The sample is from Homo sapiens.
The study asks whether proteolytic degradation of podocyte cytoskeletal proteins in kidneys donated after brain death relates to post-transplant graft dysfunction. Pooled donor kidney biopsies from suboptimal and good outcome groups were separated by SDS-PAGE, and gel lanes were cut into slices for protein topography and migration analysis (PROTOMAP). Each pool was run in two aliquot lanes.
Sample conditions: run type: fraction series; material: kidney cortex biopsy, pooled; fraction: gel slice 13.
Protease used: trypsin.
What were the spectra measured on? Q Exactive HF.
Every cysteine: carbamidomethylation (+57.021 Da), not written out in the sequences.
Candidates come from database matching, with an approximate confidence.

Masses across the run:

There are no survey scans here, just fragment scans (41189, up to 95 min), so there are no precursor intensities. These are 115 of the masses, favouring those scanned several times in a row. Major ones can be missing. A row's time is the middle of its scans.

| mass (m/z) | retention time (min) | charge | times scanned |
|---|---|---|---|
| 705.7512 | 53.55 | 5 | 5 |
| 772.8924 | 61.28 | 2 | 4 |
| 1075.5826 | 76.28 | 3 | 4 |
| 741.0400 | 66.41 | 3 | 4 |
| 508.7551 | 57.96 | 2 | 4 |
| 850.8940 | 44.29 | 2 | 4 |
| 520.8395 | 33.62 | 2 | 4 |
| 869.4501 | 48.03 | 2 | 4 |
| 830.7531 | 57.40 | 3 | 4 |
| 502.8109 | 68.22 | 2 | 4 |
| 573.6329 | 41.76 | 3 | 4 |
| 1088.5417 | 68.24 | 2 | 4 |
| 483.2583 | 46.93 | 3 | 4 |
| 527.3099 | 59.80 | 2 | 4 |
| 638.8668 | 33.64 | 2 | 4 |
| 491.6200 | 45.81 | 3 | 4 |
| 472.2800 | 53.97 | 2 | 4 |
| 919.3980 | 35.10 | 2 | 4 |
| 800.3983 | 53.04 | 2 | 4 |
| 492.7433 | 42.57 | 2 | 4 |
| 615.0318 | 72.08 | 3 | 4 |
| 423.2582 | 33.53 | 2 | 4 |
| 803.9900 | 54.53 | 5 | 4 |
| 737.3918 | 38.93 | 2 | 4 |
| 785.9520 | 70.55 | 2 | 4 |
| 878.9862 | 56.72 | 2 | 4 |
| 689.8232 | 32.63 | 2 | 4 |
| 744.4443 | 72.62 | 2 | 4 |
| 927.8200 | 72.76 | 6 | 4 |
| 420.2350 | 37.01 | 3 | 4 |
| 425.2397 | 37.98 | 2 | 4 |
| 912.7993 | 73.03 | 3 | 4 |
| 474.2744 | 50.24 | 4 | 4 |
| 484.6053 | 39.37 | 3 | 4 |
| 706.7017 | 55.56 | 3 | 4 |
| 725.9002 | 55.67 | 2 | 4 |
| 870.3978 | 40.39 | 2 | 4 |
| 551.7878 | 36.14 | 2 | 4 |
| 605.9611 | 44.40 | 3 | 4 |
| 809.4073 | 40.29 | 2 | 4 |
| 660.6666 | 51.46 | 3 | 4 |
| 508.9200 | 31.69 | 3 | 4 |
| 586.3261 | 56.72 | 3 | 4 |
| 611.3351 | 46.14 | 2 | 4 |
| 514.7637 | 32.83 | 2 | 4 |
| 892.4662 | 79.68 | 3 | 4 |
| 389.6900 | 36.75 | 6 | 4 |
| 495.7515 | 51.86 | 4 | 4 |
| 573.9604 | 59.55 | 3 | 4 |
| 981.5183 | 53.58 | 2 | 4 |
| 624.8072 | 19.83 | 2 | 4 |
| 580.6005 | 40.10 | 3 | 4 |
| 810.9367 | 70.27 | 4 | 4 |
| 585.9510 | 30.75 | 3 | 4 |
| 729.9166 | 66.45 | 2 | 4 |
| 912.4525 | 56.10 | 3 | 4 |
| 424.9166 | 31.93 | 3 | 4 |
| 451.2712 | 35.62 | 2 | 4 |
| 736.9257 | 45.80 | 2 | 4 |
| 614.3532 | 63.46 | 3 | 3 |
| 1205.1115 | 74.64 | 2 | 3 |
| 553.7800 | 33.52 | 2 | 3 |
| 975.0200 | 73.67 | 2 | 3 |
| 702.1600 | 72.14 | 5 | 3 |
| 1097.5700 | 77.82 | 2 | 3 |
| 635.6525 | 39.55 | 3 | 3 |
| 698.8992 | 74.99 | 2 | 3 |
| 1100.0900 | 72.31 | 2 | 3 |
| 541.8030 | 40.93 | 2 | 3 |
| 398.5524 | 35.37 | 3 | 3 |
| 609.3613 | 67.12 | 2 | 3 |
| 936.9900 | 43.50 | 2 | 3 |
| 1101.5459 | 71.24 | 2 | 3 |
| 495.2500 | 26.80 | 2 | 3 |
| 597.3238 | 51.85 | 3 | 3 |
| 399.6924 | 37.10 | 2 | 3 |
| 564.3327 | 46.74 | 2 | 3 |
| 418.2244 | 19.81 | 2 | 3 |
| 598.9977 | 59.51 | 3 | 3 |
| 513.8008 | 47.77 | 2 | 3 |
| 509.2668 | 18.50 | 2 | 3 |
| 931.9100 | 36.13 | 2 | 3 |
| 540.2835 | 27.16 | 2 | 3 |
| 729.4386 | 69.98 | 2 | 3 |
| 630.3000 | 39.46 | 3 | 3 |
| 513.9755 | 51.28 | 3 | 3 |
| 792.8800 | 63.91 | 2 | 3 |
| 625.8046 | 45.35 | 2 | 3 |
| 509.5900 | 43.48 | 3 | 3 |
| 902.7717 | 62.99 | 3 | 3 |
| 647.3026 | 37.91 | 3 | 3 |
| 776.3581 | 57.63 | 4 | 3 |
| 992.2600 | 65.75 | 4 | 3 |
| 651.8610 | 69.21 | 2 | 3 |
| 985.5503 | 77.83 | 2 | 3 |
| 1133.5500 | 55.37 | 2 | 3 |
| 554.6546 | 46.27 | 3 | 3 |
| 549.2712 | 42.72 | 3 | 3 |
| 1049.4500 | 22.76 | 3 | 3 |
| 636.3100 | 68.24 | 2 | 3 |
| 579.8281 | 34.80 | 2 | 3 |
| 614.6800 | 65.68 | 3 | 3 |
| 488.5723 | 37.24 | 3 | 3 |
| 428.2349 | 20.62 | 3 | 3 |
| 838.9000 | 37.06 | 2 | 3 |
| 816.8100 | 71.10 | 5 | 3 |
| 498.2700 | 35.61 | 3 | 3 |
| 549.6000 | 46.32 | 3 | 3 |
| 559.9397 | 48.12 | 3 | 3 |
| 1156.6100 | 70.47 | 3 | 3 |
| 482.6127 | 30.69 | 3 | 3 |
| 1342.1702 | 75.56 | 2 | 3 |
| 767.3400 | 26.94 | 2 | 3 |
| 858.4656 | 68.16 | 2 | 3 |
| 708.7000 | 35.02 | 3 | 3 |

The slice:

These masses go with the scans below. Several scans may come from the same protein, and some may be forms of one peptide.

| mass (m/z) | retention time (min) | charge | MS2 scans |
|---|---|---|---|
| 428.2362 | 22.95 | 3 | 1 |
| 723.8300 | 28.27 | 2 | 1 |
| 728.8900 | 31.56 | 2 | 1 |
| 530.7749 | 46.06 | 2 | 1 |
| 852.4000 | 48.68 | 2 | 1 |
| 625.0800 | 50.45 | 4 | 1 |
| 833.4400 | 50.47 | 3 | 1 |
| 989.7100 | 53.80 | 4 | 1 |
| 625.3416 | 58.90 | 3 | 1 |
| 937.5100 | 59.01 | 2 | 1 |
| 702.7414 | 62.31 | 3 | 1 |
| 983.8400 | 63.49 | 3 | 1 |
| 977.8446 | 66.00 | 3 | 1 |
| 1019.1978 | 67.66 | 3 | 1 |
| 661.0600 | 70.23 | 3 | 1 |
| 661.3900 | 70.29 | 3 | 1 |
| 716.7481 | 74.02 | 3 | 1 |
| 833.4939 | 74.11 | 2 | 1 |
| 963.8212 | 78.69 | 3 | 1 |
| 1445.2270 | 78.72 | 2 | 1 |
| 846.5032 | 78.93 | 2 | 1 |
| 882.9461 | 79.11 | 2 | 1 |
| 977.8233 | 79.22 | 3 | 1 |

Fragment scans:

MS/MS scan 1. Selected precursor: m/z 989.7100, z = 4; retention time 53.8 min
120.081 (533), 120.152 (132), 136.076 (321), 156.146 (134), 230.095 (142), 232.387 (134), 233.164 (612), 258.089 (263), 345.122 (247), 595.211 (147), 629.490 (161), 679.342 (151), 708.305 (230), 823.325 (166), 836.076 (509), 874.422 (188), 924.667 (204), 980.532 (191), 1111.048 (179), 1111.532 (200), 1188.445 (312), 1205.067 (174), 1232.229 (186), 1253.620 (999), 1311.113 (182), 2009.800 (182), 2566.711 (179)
Matches:
#1 FLPCSSYIDSYDPSTGEVYCRVPNSGKDEIEAAVK as its M+2 isotope (prob. 0.60)
From: 2-aminomuconic semialdehyde dehydrogenase (ALDH8A1, Q9H2A2), if the peptide is right
Ions assigned: 120.081 (F immonium); 136.076 (Y immonium); 230.095 (internal-PC-CO); 233.164 (a2); 258.089 (internal-PC); 345.122 (internal-PCS); 595.211 (internal-PCSSY); 679.342 (y13++); 836.076 (y23+++); 874.422 (y24+++); 1111.048 (y20++); 1205.067 (y22++); 1253.620 (y23++); 1311.113 (y24++)

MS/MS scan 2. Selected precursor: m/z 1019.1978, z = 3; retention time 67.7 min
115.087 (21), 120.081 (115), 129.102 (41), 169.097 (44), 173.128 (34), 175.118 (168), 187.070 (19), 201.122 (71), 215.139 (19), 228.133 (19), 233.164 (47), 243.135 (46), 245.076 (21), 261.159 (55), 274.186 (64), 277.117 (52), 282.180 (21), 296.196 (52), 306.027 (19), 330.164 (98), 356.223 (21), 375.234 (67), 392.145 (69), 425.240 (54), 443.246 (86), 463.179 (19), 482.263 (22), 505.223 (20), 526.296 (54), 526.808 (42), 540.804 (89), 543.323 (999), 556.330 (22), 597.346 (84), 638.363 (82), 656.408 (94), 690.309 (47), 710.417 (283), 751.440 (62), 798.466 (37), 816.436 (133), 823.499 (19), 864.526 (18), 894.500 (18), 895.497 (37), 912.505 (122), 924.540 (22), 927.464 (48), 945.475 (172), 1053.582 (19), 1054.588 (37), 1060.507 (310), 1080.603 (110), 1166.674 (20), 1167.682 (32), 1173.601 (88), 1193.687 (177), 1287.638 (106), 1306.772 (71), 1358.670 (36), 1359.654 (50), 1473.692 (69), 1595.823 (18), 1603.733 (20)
Matches:
#1 LSLELGGKNPAIIFEDANLDECIPATVR (prob. 0.99)
From: 2-aminomuconic semialdehyde dehydrogenase (ALDH8A1, Q9H2A2)
Ions assigned: 120.081 (F immonium); 169.097 (internal-PA); 173.128 (a2); 175.118 (y1); 187.070 (internal-DA); 201.122 (b2); 215.139 (internal-LE-CO); 228.133 (internal-NL); 233.164 (internal-IF-CO); 243.135 (internal-LE); 245.076 (internal-ED); 261.159 (internal-IF); 274.186 (y2); 277.117 (internal-FE); 282.180 (internal-PAI); 296.196 (b3-H2O); 330.164 (internal-SLE); 375.234 (y3); 392.145 (internal-FED); 425.240 (b4-H2O); 443.246 (b4); 463.179 (internal-FEDA); 505.223 (internal-IFED); 526.296 (y5-NH3); 540.804 (b11++); 543.323 (y5); 556.330 (b5); 597.346 (b12++); 656.408 (y6); 798.466 (b8); 816.436 (y7); 894.500 (b9-H2O); 912.505 (b9); 927.464 (y8-H2O); 945.475 (y8); 1060.507 (y9); 1080.603 (b11); 1173.601 (y10); 1193.687 (b12); 1287.638 (y11); 1306.772 (b13); 1358.670 (y12); 1473.692 (y13)

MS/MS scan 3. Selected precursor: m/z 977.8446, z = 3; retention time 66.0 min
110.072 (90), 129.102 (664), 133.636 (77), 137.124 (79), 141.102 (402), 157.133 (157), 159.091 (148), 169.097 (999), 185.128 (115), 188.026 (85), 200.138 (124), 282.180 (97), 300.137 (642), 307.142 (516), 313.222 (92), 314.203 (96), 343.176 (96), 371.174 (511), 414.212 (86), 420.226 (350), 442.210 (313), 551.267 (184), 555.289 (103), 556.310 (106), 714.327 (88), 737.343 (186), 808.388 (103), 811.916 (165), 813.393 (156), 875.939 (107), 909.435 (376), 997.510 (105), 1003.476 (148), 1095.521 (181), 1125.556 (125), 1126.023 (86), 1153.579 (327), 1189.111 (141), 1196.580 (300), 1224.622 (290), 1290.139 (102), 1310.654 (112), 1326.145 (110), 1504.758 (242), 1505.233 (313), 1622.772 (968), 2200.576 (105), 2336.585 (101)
Matches:
#1 IAPAMAAGNTVIAKPSELTSVTAWMLCK (prob. 0.99)
From: 2-aminomuconic semialdehyde dehydrogenase (ALDH8A1, Q9H2A2)
Ions assigned: 129.102 (y1-H2O); 141.102 (internal-AP-CO); 157.133 (a2); 159.091 (W immonium); 169.097 (internal-AP); 185.128 (b2); 200.138 (internal-AK); 282.180 (b3); 300.137 (internal-PAM); 307.142 (y2); 313.222 (internal-IAK); 314.203 (internal-TVI); 371.174 (internal-APAM); 420.226 (y3); 442.210 (internal-PAMAA); 551.267 (y4); 555.289 (b6); 737.343 (y5); 808.388 (y6); 811.916 (y14++); 875.939 (y15++); 909.435 (y7); 997.510 (b11); 1095.521 (y9); 1153.579 (y21++); 1189.111 (y22++); 1196.580 (y10); 1224.622 (y23++); 1290.139 (y24++); 1622.772 (y14)

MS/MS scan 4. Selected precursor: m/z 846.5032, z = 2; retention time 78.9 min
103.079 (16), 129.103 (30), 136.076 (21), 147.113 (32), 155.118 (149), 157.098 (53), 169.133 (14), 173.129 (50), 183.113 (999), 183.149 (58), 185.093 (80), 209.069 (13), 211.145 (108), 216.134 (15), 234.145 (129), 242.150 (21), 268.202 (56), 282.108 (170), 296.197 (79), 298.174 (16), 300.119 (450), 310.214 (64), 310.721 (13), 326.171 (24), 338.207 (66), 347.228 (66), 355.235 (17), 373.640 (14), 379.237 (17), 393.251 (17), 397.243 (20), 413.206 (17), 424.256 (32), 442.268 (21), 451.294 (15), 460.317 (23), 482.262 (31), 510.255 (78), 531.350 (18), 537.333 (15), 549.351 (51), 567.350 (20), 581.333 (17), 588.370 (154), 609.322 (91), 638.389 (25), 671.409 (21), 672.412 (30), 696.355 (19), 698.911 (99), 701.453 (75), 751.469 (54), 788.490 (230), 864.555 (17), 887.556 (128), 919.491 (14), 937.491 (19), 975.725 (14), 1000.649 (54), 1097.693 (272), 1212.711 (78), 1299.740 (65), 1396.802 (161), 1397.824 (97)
Matches:
#1 (+26)-VGIPSDPLVSIGALISK (prob. 0.85)
From: 2-aminomuconic semialdehyde dehydrogenase (ALDH8A1, Q9H2A2)
Ions assigned: 129.103 (y1-H2O); 147.113 (y1); 155.118 (a2); 157.098 (internal-PS-CO); 183.113 (b2); 183.149 (internal-IP-CO); 185.093 (internal-PS); 211.145 (internal-IP); 216.134 (y2-H2O); 234.145 (y2); 242.150 (internal-IGA); 268.202 (a3); 282.108 (internal-PSD-H2O); 296.197 (b3); 298.174 (internal-IPS); 300.119 (internal-PSD); 310.214 (internal-PLV); 326.171 (internal-DPL); 347.228 (y3); 355.235 (internal-IGAL); 393.251 (b4); 397.243 (internal-PLVS); 413.206 (internal-IPSD); 460.317 (y4); 510.255 (internal-PSDPL); 531.350 (y5); 549.351 (y11++); 567.350 (internal-PLVSIG); 588.370 (y6); 609.322 (internal-PSDPLV); 698.911 (y14++); 701.453 (y7); 788.490 (y8); 887.556 (y9); 1000.649 (y10); 1097.693 (y11); 1212.711 (y12); 1299.740 (y13); 1396.802 (y14)

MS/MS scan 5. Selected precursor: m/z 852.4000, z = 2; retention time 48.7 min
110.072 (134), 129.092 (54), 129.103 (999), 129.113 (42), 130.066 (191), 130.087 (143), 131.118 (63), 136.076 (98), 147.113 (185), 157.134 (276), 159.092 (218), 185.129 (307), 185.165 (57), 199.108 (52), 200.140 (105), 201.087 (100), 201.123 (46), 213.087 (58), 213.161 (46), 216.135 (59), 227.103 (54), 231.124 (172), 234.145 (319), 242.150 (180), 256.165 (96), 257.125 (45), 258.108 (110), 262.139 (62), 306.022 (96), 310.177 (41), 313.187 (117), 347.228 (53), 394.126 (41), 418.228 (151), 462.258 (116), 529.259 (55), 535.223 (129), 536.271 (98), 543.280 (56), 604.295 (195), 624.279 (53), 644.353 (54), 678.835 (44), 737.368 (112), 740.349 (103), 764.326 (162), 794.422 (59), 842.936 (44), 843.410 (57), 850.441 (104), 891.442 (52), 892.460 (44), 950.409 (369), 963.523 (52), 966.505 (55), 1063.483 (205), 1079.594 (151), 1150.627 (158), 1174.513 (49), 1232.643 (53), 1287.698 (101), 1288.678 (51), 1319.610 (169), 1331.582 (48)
Matches:
#1 ALAEGAQIWCGEGVDK (prob. 0.90)
From: 2-aminomuconic semialdehyde dehydrogenase (ALDH8A1, Q9H2A2)
Ions assigned: 129.103 (y1-H2O); 130.087 (y1-NH3); 147.113 (y1); 157.134 (a2); 159.092 (W immonium); 185.129 (b2); 256.165 (b3); 257.125 (internal-GAQ); 258.108 (internal-AEG); 262.139 (y2); 313.187 (internal-AQI); 418.228 (y4); 529.259 (y5-H2O); 604.295 (y6); 764.326 (y7); 843.410 (precursor-H2O++); 950.409 (y8); 1063.483 (y9); 1174.513 (y10-NH3); 1319.610 (y12)

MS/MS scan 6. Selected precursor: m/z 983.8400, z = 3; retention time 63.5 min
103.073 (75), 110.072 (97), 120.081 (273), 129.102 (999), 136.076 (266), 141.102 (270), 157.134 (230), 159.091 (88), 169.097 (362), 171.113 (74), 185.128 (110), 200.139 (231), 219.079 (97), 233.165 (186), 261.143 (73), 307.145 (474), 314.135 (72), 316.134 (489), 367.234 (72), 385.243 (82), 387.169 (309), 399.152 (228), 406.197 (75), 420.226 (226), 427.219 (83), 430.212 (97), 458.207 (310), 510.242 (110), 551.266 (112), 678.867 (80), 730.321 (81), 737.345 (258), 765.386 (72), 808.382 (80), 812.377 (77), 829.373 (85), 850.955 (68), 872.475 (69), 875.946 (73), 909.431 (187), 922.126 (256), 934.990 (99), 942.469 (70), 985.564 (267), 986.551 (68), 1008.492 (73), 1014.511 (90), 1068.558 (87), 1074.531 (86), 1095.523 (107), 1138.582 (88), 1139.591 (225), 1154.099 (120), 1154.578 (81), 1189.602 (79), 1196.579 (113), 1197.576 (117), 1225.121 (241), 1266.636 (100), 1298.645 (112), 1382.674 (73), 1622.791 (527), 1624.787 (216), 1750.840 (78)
Matches:
#1 IAPAM(ox)AAGN(deam)TVIAKPSELTSVTAWMLCK as its M+1 isotope (prob. 0.90)
From: 2-aminomuconic semialdehyde dehydrogenase (ALDH8A1, Q9H2A2)
Ions assigned: 129.102 (y1-H2O); 157.134 (a2); 159.091 (W immonium); 185.128 (b2); 307.145 (y2); 314.135 (internal-PSE); 316.134 (internal-PAM(ox)); 385.243 (internal-TVIA); 387.169 (internal-APAM(ox)); 420.226 (y3); 427.219 (internal-PSEL); 458.207 (internal-PAM(ox)AA); 551.266 (y4); 737.345 (y5); 808.382 (y6); 875.946 (y15++); 909.431 (y7); 922.126 (y26+++); 1008.492 (y8); 1095.523 (y9); 1154.099 (y21++); 1189.602 (y22++); 1196.579 (y10); 1197.576 (y10 isotope); 1225.121 (y23++); 1266.636 (y24-CH4SO++); 1298.645 (y24++); 1382.674 (y26++); 1622.791 (y14)

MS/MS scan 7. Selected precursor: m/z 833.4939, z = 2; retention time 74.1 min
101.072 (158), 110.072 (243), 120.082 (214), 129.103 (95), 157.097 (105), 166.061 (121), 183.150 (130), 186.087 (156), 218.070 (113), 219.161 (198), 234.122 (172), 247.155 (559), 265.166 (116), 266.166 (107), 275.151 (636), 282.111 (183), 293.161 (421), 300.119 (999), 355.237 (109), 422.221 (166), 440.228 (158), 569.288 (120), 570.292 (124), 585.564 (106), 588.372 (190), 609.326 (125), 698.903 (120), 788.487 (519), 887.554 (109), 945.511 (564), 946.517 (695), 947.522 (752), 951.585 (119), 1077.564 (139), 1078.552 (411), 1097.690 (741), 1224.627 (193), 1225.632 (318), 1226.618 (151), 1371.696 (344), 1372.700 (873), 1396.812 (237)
Against scan 4, this peptide measures about 26.02 Da lighter. The peaks in common include scan 4's y6, y8, y9, y11, y14 and y14++. Shifted by that mass: scan 4's b2 to 157.097.
Matches:
#1 VGIPSDPLVSIGALISK (prob. 0.90)
From: 2-aminomuconic semialdehyde dehydrogenase (ALDH8A1, Q9H2A2)
Ions assigned: 129.103 (a2); 157.097 (b2); 300.119 (internal-PSD); 569.288 (b6); 588.372 (y6); 609.326 (internal-PSDPLV); 698.903 (y14++); 788.487 (y8); 887.554 (y9); 947.522 (b10-H2O); 1097.690 (y11); 1396.812 (y14)

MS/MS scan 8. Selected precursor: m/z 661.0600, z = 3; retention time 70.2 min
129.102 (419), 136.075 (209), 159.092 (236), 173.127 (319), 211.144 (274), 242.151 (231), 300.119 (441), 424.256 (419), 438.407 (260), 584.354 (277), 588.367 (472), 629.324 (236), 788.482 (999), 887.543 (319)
Matches:
#1 WKVGIPSDPLVSIGALISK as its M+1 isotope (prob. 0.60)
From: 2-aminomuconic semialdehyde dehydrogenase (ALDH8A1, Q9H2A2), if the peptide is right
Ions assigned: 129.102 (y1-H2O); 159.092 (W immonium); 211.144 (internal-IP); 242.151 (internal-IGA); 300.119 (internal-PSD); 584.354 (b5); 588.367 (y6); 788.482 (y8); 887.543 (y9)

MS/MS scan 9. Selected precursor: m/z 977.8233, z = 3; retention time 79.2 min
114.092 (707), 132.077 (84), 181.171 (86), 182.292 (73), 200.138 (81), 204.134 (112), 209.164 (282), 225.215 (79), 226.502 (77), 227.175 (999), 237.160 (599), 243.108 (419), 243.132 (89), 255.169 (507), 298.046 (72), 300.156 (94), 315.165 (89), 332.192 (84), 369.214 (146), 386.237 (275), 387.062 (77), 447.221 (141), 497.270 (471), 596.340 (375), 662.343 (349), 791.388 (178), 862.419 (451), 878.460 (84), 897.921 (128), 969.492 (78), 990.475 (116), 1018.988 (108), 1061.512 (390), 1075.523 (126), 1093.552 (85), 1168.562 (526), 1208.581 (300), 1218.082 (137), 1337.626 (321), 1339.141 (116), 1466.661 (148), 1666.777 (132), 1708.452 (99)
Matches:
#1 (ac)-VLNQVADLLEQSLEEFAQAESKDQGK (prob. 0.85)
From: 2-aminomuconic semialdehyde dehydrogenase (ALDH8A1, Q9H2A2)
Ions assigned: 114.092 (a1); 204.134 (y2); 227.175 (a2); 237.160 (b2-H2O); 243.108 (internal-NQ); 243.132 (internal-LE); 255.169 (b2); 300.156 (internal-ADL); 315.165 (y3-NH3); 332.192 (y3); 369.214 (b3); 447.221 (y4); 497.270 (b4); 596.340 (b5); 662.343 (y6); 791.388 (y7); 862.419 (y8); 878.460 (b8-NH3); 897.921 (y16++); 990.475 (y9); 1018.988 (y18++); 1061.512 (y10); 1075.523 (y19++); 1168.562 (y21++); 1208.581 (y11); 1218.082 (y22++); 1337.626 (y12); 1339.141 (y24++); 1466.661 (y13); 1666.777 (y15)

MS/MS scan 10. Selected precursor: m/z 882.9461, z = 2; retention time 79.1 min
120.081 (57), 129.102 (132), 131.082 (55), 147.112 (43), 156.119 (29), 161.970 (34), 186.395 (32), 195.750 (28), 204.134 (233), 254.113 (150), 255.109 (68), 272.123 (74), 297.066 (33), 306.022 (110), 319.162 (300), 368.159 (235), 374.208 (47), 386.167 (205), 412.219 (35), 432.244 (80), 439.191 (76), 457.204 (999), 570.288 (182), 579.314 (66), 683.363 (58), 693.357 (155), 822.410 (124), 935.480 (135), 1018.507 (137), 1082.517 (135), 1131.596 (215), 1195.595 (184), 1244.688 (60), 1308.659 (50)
Matches:
#1 (ac)-AGTNALLM(ox)LENFIDGK (prob. 0.99)
From: 2-aminomuconic semialdehyde dehydrogenase (ALDH8A1, Q9H2A2)
Ions assigned: 120.081 (F immonium); 129.102 (y1-H2O); 147.112 (y1); 204.134 (y2); 254.113 (b3-H2O); 272.123 (b3); 319.162 (y3); 368.159 (b4-H2O); 374.208 (internal-LLM(ox)); 386.167 (b4); 432.244 (y4); 439.191 (b5-H2O); 457.204 (b5); 570.288 (b6); 579.314 (y5); 683.363 (b7); 693.357 (y6); 822.410 (y7); 935.480 (y8); 1082.517 (y9); 1195.595 (y10); 1244.688 (y11-CH4SO)

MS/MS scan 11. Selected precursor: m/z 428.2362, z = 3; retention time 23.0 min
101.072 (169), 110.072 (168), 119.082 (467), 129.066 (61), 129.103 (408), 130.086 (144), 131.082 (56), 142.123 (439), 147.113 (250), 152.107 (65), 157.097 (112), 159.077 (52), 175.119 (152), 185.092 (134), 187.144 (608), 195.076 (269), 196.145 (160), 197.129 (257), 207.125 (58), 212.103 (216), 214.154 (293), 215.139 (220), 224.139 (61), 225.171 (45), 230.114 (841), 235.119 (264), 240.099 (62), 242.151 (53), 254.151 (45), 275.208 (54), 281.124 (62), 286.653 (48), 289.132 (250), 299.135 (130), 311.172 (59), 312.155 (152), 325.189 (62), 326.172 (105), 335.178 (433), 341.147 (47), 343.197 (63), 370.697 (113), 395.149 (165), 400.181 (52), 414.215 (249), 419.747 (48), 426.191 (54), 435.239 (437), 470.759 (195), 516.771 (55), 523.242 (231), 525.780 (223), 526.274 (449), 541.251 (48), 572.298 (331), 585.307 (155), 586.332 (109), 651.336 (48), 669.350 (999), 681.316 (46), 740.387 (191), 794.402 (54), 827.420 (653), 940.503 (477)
Matches:
#1 ITQLSAPHCKK (prob. 0.99)
From: 2-aminomuconic semialdehyde dehydrogenase (ALDH8A1, Q9H2A2)
Ions assigned: 101.072 (Q immonium); 110.072 (H immonium); 129.103 (y1-H2O); 130.086 (y1-NH3); 131.082 (internal-SA-CO); 147.113 (y1); 159.077 (internal-SA); 187.144 (a2); 197.129 (b2-H2O); 207.125 (internal-PH-CO); 212.103 (internal-TQ-H2O); 214.154 (internal-QL-CO); 215.139 (b2); 230.114 (internal-TQ); 235.119 (internal-PH); 242.151 (internal-QL); 275.208 (y2); 286.653 (y4++); 289.132 (internal-CK); 325.189 (b3-H2O); 326.172 (b3-NH3); 335.178 (y5++); 343.197 (b3); 370.697 (y6++); 395.149 (internal-PHC); 414.215 (y7++); 426.191 (internal-HCK); 435.239 (y3); 470.759 (y8++); 523.242 (internal-PHCK); 525.780 (y9-H2O++); 526.274 (y9-NH3++); 572.298 (y4); 585.307 (y10++); 669.350 (y5); 740.387 (y6); 827.420 (y7); 940.503 (y8)

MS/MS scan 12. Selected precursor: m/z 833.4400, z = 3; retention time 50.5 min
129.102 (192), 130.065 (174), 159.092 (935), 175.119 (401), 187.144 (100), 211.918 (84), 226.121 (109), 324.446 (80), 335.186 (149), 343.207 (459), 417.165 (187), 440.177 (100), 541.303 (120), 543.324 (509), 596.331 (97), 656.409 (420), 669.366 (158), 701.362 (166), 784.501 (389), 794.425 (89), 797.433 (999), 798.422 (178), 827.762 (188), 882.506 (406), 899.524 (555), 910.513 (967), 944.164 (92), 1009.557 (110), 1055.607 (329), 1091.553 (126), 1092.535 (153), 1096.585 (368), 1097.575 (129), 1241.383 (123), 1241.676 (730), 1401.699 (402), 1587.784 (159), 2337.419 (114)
Matches:
#1 RALAEGAQIWCGEGVDKLSLPAR as its M+1 isotope (prob. 0.99)
From: 2-aminomuconic semialdehyde dehydrogenase (ALDH8A1, Q9H2A2)
Ions assigned: 159.092 (W immonium); 175.119 (y1); 335.186 (b7++); 343.207 (y3); 541.303 (b5); 543.324 (y5); 656.409 (y6); 669.366 (b7); 701.362 (y13++); 784.501 (y7); 797.433 (b8); 882.506 (y8-NH3); 899.524 (y8); 910.513 (b9); 1055.607 (y10); 1096.585 (b10); 1241.676 (y12); 1401.699 (y13); 1587.784 (y14)

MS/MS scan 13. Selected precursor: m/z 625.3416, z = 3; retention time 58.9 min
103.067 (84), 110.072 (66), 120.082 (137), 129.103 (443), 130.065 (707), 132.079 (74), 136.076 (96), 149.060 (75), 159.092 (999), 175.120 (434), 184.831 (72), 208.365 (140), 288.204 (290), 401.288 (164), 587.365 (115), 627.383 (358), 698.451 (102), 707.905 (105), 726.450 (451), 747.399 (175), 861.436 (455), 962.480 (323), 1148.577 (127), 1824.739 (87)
Matches:
#1 KLQSGLVWTNCWLIR (prob. 0.99)
From: 2-aminomuconic semialdehyde dehydrogenase (ALDH8A1, Q9H2A2)
Ions assigned: 159.092 (W immonium); 175.120 (y1); 288.204 (y2); 401.288 (y3); 587.365 (y4); 627.383 (b6); 726.450 (b7); 747.399 (y5); 861.436 (y6); 962.480 (y7); 1148.577 (y8)

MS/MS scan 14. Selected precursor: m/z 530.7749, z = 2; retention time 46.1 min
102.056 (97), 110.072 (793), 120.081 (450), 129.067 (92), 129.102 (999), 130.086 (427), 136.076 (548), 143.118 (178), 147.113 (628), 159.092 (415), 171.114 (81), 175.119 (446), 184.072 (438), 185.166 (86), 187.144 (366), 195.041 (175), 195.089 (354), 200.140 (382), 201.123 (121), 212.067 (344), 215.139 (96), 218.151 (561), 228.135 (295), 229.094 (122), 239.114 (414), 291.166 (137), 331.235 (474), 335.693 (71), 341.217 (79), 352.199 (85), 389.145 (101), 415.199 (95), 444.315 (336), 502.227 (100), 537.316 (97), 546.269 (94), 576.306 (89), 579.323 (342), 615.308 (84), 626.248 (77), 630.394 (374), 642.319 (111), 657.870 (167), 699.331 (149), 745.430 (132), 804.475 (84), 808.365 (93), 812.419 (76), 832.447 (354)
Matches:
#1 NNSDWLLAK (prob. 0.99)
From: NAD-capped RNA hydrolase NUDT12 (NUDT12, Q9BQG2)
Ions assigned: 129.102 (y1-H2O); 130.086 (y1-NH3); 147.113 (y1); 159.092 (W immonium); 200.140 (y2-H2O); 201.123 (y2-NH3); 212.067 (b2-NH3); 218.151 (y2); 229.094 (b2); 331.235 (y3); 389.145 (internal-SDW); 415.199 (internal-DWL); 444.315 (y4); 502.227 (internal-SDWL); 630.394 (y5); 745.430 (y6); 832.447 (y7)

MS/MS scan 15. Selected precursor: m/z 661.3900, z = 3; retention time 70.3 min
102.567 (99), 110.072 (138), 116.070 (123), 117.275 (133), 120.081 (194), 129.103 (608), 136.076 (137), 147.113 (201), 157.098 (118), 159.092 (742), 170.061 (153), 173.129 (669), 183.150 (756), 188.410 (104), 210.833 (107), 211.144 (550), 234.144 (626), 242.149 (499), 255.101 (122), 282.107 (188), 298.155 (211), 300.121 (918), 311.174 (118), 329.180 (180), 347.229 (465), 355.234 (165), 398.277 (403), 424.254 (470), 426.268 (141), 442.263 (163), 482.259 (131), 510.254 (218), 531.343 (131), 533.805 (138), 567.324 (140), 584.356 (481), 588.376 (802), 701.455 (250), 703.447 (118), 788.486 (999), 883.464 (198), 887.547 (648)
Matches:
#1 WKVGIPSDPLVSIGALISK as its M+2 isotope (prob. 0.99)
From: 2-aminomuconic semialdehyde dehydrogenase (ALDH8A1, Q9H2A2)
Ions assigned: 129.103 (y1-H2O); 147.113 (y1); 157.098 (internal-VG); 159.092 (W immonium); 183.150 (internal-IP-CO); 211.144 (internal-IP); 234.144 (y2); 242.149 (internal-IGA); 282.107 (internal-PSD-H2O); 298.155 (b2-NH3); 300.121 (internal-PSD); 329.180 (internal-SIGA); 347.229 (y3); 355.234 (internal-IGAL); 398.277 (internal-KVGI); 510.254 (internal-PSDPL); 531.343 (y5); 567.324 (b5-NH3); 584.356 (b5); 588.376 (y6); 701.455 (y7); 788.486 (y8); 883.464 (b8); 887.547 (y9)

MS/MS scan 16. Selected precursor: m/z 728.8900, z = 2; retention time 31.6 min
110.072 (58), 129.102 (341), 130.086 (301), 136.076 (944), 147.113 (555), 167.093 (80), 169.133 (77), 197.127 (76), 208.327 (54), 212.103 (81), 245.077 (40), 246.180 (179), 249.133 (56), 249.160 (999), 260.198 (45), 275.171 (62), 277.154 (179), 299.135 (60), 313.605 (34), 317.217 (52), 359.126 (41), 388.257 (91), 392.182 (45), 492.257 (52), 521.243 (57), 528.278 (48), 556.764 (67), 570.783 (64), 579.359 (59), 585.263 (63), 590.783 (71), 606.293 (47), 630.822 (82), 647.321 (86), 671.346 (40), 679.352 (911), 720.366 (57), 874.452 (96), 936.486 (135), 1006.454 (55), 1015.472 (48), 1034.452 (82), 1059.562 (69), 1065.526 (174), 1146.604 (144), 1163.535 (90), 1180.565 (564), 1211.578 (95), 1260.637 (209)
Matches:
#1 VPNSGKDEIEAAVK (prob. 0.90)
From: 2-aminomuconic semialdehyde dehydrogenase (ALDH8A1, Q9H2A2)
Ions assigned: 129.102 (y1-H2O); 130.086 (y1-NH3); 147.113 (y1); 169.133 (a2); 197.127 (b2); 212.103 (internal-PN); 245.077 (internal-DE); 246.180 (y2); 299.135 (internal-PNS); 317.217 (y3); 388.257 (y4); 570.783 (b11++); 606.293 (b12++); 630.822 (y12++); 647.321 (b13-NH3++); 679.352 (y13++); 720.366 (precursor-NH3++); 874.452 (y8); 1059.562 (y10); 1146.604 (y11); 1211.578 (b12); 1260.637 (y12)
Probable second peptide in the scan: YIDENQDRYIK, charge 2, m/z 728.86; its peaks: 260.198 (y2); 277.154 (b2); 392.182 (b3); 579.359 (y4); 936.486 (y7); 1034.452 (b8); 1065.526 (y8)

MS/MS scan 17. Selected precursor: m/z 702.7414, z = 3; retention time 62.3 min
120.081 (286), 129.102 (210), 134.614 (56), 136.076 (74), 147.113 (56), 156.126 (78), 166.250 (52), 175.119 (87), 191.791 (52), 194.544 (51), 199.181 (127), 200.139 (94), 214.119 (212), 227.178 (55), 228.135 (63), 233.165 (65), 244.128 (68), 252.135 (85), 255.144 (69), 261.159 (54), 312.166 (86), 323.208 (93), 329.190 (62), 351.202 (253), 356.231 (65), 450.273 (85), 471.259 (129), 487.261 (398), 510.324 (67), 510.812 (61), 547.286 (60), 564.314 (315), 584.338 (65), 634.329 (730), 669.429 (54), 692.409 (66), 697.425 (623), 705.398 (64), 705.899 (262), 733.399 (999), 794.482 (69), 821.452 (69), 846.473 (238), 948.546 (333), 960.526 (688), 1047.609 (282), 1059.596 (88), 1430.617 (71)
Matches:
#1 LLDKAGVPPGVVNIVFGTGPR (prob. 0.99)
From: 2-aminomuconic semialdehyde dehydrogenase (ALDH8A1, Q9H2A2)
Ions assigned: 120.081 (F immonium); 175.119 (y1); 199.181 (a2); 200.139 (internal-KA); 214.119 (internal-VN); 227.178 (b2); 228.135 (internal-NI); 244.128 (internal-DK); 252.135 (internal-PPG); 255.144 (y2-NH3); 312.166 (y3-NH3); 329.190 (y3); 351.202 (internal-GVPP); 356.231 (internal-KAGV); 450.273 (internal-PPGVV); 487.261 (y5); 564.314 (internal-PPGVVN); 634.329 (y6); 669.429 (a7); 697.425 (b7); 705.398 (y14++); 733.399 (y7); 794.482 (b8); 846.473 (y8); 948.546 (b10); 960.526 (y9); 1047.609 (b11); 1059.596 (y10)

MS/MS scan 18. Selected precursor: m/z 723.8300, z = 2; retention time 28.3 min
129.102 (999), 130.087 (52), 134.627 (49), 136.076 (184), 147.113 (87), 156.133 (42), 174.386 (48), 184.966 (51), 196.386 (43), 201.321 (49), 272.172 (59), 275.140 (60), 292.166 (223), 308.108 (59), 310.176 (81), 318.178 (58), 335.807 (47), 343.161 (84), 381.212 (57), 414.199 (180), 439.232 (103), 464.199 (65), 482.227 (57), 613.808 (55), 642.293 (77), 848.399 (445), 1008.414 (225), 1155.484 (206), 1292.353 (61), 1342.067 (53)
Matches:
#1 YKFCPTCGNATK (prob. 0.90)
From: NAD-capped RNA hydrolase NUDT12 (NUDT12, Q9BQG2)
Ions assigned: 129.102 (y1-H2O); 130.087 (y1-NH3); 136.076 (Y immonium); 147.113 (y1); 275.140 (b2-NH3); 292.166 (b2); 439.232 (b3); 642.293 (y11++); 848.399 (y8); 1008.414 (y9); 1155.484 (y10)

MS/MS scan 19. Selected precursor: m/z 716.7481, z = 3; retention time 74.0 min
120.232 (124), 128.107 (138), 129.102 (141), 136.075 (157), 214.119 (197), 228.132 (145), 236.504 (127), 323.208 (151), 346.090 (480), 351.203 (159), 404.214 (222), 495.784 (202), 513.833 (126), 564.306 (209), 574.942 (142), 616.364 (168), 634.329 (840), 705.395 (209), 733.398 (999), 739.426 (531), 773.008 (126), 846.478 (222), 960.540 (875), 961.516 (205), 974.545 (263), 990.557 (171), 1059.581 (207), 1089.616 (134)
Matches:
#1 (ac)-LLDKAGVPPGVVNIVFGTGPR (prob. 0.40)
From: 2-aminomuconic semialdehyde dehydrogenase (ALDH8A1, Q9H2A2), if the peptide is right
Ions assigned: 128.107 (a1); 214.119 (internal-VN); 228.132 (internal-NI); 351.203 (internal-GVPP); 495.784 (b10++); 634.329 (y6); 705.395 (y14++); 733.398 (y7); 739.426 (b7); 846.478 (y8); 960.540 (y9); 990.557 (b10); 1059.581 (y10); 1089.616 (b11)

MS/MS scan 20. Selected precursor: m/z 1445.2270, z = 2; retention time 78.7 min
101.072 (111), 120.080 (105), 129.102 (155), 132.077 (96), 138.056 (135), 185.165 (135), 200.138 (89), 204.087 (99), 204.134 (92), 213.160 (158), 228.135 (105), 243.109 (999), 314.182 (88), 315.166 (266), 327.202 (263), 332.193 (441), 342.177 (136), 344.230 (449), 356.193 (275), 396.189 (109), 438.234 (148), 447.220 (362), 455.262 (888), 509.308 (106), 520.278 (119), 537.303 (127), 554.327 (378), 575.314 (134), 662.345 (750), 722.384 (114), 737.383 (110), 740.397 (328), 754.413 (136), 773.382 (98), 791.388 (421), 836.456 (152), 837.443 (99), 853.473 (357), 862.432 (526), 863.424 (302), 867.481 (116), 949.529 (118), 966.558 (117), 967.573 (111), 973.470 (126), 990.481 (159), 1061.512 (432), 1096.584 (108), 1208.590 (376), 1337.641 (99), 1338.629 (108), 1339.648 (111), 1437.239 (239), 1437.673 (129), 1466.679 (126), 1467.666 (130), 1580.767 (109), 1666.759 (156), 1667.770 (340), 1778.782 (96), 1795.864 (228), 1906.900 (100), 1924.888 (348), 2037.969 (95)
Relative to scan 9, the neutral mass is about 42.01 Da lighter. Recurring here: scan 9's y6, y7, y8, y9, y10, y11, y12 and y13. Moved by the same mass: scan 9's b2 to 213.160, b3 to 327.202, b4 to 455.262, b5 to 554.327.
Matches:
#1 VLNQVADLLEQSLEEFAQAESKDQGK (prob. 0.99)
From: 2-aminomuconic semialdehyde dehydrogenase (ALDH8A1, Q9H2A2)
Ions assigned: 101.072 (Q immonium); 120.080 (F immonium); 129.102 (y1-H2O); 185.165 (a2); 200.138 (internal-LN-CO); 204.134 (y2); 213.160 (b2); 228.135 (internal-LN); 243.109 (internal-NQ); 314.182 (y3-H2O); 315.166 (y3-NH3); 327.202 (b3); 332.193 (y3); 342.177 (internal-NQV); 356.193 (internal-LNQ); 438.234 (b4-NH3); 447.220 (y4); 455.262 (b4); 537.303 (b5-NH3); 554.327 (b5); 575.314 (y5); 662.345 (y6); 722.384 (b7-H2O); 740.397 (b7); 773.382 (y7-H2O); 791.388 (y7); 836.456 (b8-NH3); 853.473 (b8); 862.432 (y8); 949.529 (b9-NH3); 966.558 (b9); 973.470 (y9-NH3); 990.481 (y9); 1061.512 (y10); 1208.590 (y11); 1337.641 (y12); 1466.679 (y13)

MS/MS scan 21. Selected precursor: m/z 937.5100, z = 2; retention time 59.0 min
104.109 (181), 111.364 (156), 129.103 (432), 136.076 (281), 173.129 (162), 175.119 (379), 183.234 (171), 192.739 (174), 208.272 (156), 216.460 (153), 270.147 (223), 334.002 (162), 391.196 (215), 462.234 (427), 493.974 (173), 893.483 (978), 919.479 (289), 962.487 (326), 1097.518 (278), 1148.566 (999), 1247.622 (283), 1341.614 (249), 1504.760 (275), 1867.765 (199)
Same neutral mass as scan 13, at another charge and at about the same time. Shared peaks include that scan's y1, y7 and y8.
Matches:
#1 KLQSGLVWTNCWLIR (prob. 0.90)
From: 2-aminomuconic semialdehyde dehydrogenase (ALDH8A1, Q9H2A2)
Ions assigned: 175.119 (y1); 962.487 (y7); 1148.566 (y8); 1247.622 (y9); 1504.760 (y12)

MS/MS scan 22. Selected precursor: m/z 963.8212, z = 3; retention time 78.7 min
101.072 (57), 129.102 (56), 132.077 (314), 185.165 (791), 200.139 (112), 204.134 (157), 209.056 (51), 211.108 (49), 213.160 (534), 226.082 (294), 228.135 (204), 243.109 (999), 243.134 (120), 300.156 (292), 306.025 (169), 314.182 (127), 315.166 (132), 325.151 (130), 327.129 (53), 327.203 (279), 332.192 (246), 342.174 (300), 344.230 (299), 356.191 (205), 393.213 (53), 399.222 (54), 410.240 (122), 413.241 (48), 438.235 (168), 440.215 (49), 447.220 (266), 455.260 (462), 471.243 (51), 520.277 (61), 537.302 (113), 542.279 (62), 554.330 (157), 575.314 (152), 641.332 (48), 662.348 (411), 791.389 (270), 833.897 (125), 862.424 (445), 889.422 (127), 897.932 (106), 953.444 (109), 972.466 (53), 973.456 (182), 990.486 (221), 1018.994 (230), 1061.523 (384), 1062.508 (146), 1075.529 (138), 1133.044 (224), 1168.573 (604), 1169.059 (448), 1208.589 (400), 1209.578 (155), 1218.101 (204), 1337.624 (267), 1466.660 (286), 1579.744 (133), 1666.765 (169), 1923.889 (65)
The same neutral mass as scan 20, in a different charge state and at about the same time. Recurring here: scan 20's y6, y7, y8, y9, y10, y11, y12 and y13.
Matches:
#1 VLNQVADLLEQSLEEFAQAESKDQGK (prob. 0.99)
From: 2-aminomuconic semialdehyde dehydrogenase (ALDH8A1, Q9H2A2)
Ions assigned: 101.072 (Q immonium); 129.102 (y1-H2O); 185.165 (a2); 200.139 (internal-LN-CO); 204.134 (y2); 213.160 (b2); 228.135 (internal-LN); 243.109 (internal-NQ); 243.134 (internal-LE); 300.156 (internal-ADL); 314.182 (y3-H2O); 315.166 (y3-NH3); 327.203 (b3); 332.192 (y3); 342.174 (internal-NQV); 356.191 (internal-LNQ); 399.222 (internal-VADL); 413.241 (internal-ADLL); 438.235 (b4-NH3); 447.220 (y4); 455.260 (b4); 471.243 (internal-DLLE); 537.302 (b5-NH3); 554.330 (b5); 575.314 (y5); 662.348 (y6); 791.389 (y7); 833.897 (y15++); 862.424 (y8); 889.422 (y16-NH3++); 897.932 (y16++); 953.444 (y17-H2O++); 972.466 (y9-H2O); 973.456 (y9-NH3); 990.486 (y9); 1018.994 (y18++); 1061.523 (y10); 1075.529 (y19++); 1133.044 (y20++); 1168.573 (y21++); 1208.589 (y11); 1209.578 (y22-NH3++); 1218.101 (y22++); 1337.624 (y12); 1466.660 (y13); 1579.744 (y14); 1923.889 (y17)

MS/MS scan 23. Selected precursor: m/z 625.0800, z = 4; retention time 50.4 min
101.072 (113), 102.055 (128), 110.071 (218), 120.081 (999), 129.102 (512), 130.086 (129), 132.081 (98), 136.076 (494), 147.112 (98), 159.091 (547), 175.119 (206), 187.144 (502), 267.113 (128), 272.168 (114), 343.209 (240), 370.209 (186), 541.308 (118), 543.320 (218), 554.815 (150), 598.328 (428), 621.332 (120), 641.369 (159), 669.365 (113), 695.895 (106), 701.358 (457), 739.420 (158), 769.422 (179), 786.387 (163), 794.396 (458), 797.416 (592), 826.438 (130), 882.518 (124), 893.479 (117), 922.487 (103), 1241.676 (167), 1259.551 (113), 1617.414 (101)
Matches:
#1 RALAEGAQIWCGEGVDKLSLPAR (prob. 0.90)
From: 2-aminomuconic semialdehyde dehydrogenase (ALDH8A1, Q9H2A2)
Ions assigned: 101.072 (Q immonium); 102.055 (E immonium); 159.091 (W immonium); 175.119 (y1); 272.168 (y5++); 343.209 (y3); 370.209 (internal-GAQI); 541.308 (b5); 543.320 (y5); 598.328 (b6); 641.369 (a7); 669.365 (b7); 701.358 (y13++); 794.396 (y14++); 797.416 (b8); 893.479 (b9-NH3); 1241.676 (y12)

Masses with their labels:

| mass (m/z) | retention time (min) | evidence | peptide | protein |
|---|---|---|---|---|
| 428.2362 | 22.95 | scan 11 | ITQLSAPHCKK | ALDH8A1 |
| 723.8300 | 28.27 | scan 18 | YKFCPTCGNATK | NUDT12 |
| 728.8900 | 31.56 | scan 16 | VPNSGKDEIEAAVK | ALDH8A1 |
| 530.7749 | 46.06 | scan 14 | NNSDWLLAK | NUDT12 |
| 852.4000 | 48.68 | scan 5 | ALAEGAQIWCGEGVDK | ALDH8A1 |
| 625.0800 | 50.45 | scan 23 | RALAEGAQIWCGEGVDKLSLPAR | ALDH8A1 |
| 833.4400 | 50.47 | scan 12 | RALAEGAQIWCGEGVDKLSLPAR as its M+1 isotope | ALDH8A1 |
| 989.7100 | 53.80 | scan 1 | FLPCSSYIDSYDPSTGEVYCRVPNSGKDEIEAAVK as its M+2 isotope (uncertain) | ALDH8A1, if the peptide is right |
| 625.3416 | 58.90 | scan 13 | KLQSGLVWTNCWLIR | ALDH8A1 |
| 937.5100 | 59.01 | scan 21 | KLQSGLVWTNCWLIR | ALDH8A1 |
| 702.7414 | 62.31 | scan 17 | LLDKAGVPPGVVNIVFGTGPR | ALDH8A1 |
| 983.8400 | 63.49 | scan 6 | IAPAM(ox)AAGN(deam)TVIAKPSELTSVTAWMLCK as its M+1 isotope | ALDH8A1 |
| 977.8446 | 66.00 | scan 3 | IAPAMAAGNTVIAKPSELTSVTAWMLCK | ALDH8A1 |
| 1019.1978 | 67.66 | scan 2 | LSLELGGKNPAIIFEDANLDECIPATVR | ALDH8A1 |
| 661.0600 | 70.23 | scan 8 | WKVGIPSDPLVSIGALISK as its M+1 isotope (uncertain) | ALDH8A1, if the peptide is right |
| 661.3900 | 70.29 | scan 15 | WKVGIPSDPLVSIGALISK as its M+2 isotope | ALDH8A1 |
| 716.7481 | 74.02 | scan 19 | (ac)-LLDKAGVPPGVVNIVFGTGPR (only a guess) | ALDH8A1, if the peptide is right |
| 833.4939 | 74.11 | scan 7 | VGIPSDPLVSIGALISK | ALDH8A1 |
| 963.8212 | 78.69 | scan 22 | VLNQVADLLEQSLEEFAQAESKDQGK | ALDH8A1 |
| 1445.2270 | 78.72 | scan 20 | VLNQVADLLEQSLEEFAQAESKDQGK | ALDH8A1 |
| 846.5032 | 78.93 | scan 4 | (+26)-VGIPSDPLVSIGALISK | ALDH8A1 |
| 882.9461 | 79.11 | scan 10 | (ac)-AGTNALLM(ox)LENFIDGK | ALDH8A1 |
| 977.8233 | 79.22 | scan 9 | (ac)-VLNQVADLLEQSLEEFAQAESKDQGK | ALDH8A1 |

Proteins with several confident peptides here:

- Scans 2, 3, 4, 5, 6, 7, 9, 10, 11, 12, 13, 15, 16, 17, 20, 21, 22 and 23: 12 peptides of 2-aminomuconic semialdehyde dehydrogenase (ALDH8A1, Q9H2A2). These scans cover residues 2-17, 39-52, 72-97, 165-213, 239-277, 314-332, 344-366 and 437-451 of its 487 residues. Scans 1, 8 and 19 may belong here too.
- Scans 14 and 18: 2 peptides of NAD-capped RNA hydrolase NUDT12 (NUDT12, Q9BQG2). These scans cover residues 134-142 and 281-292 of its 462 residues.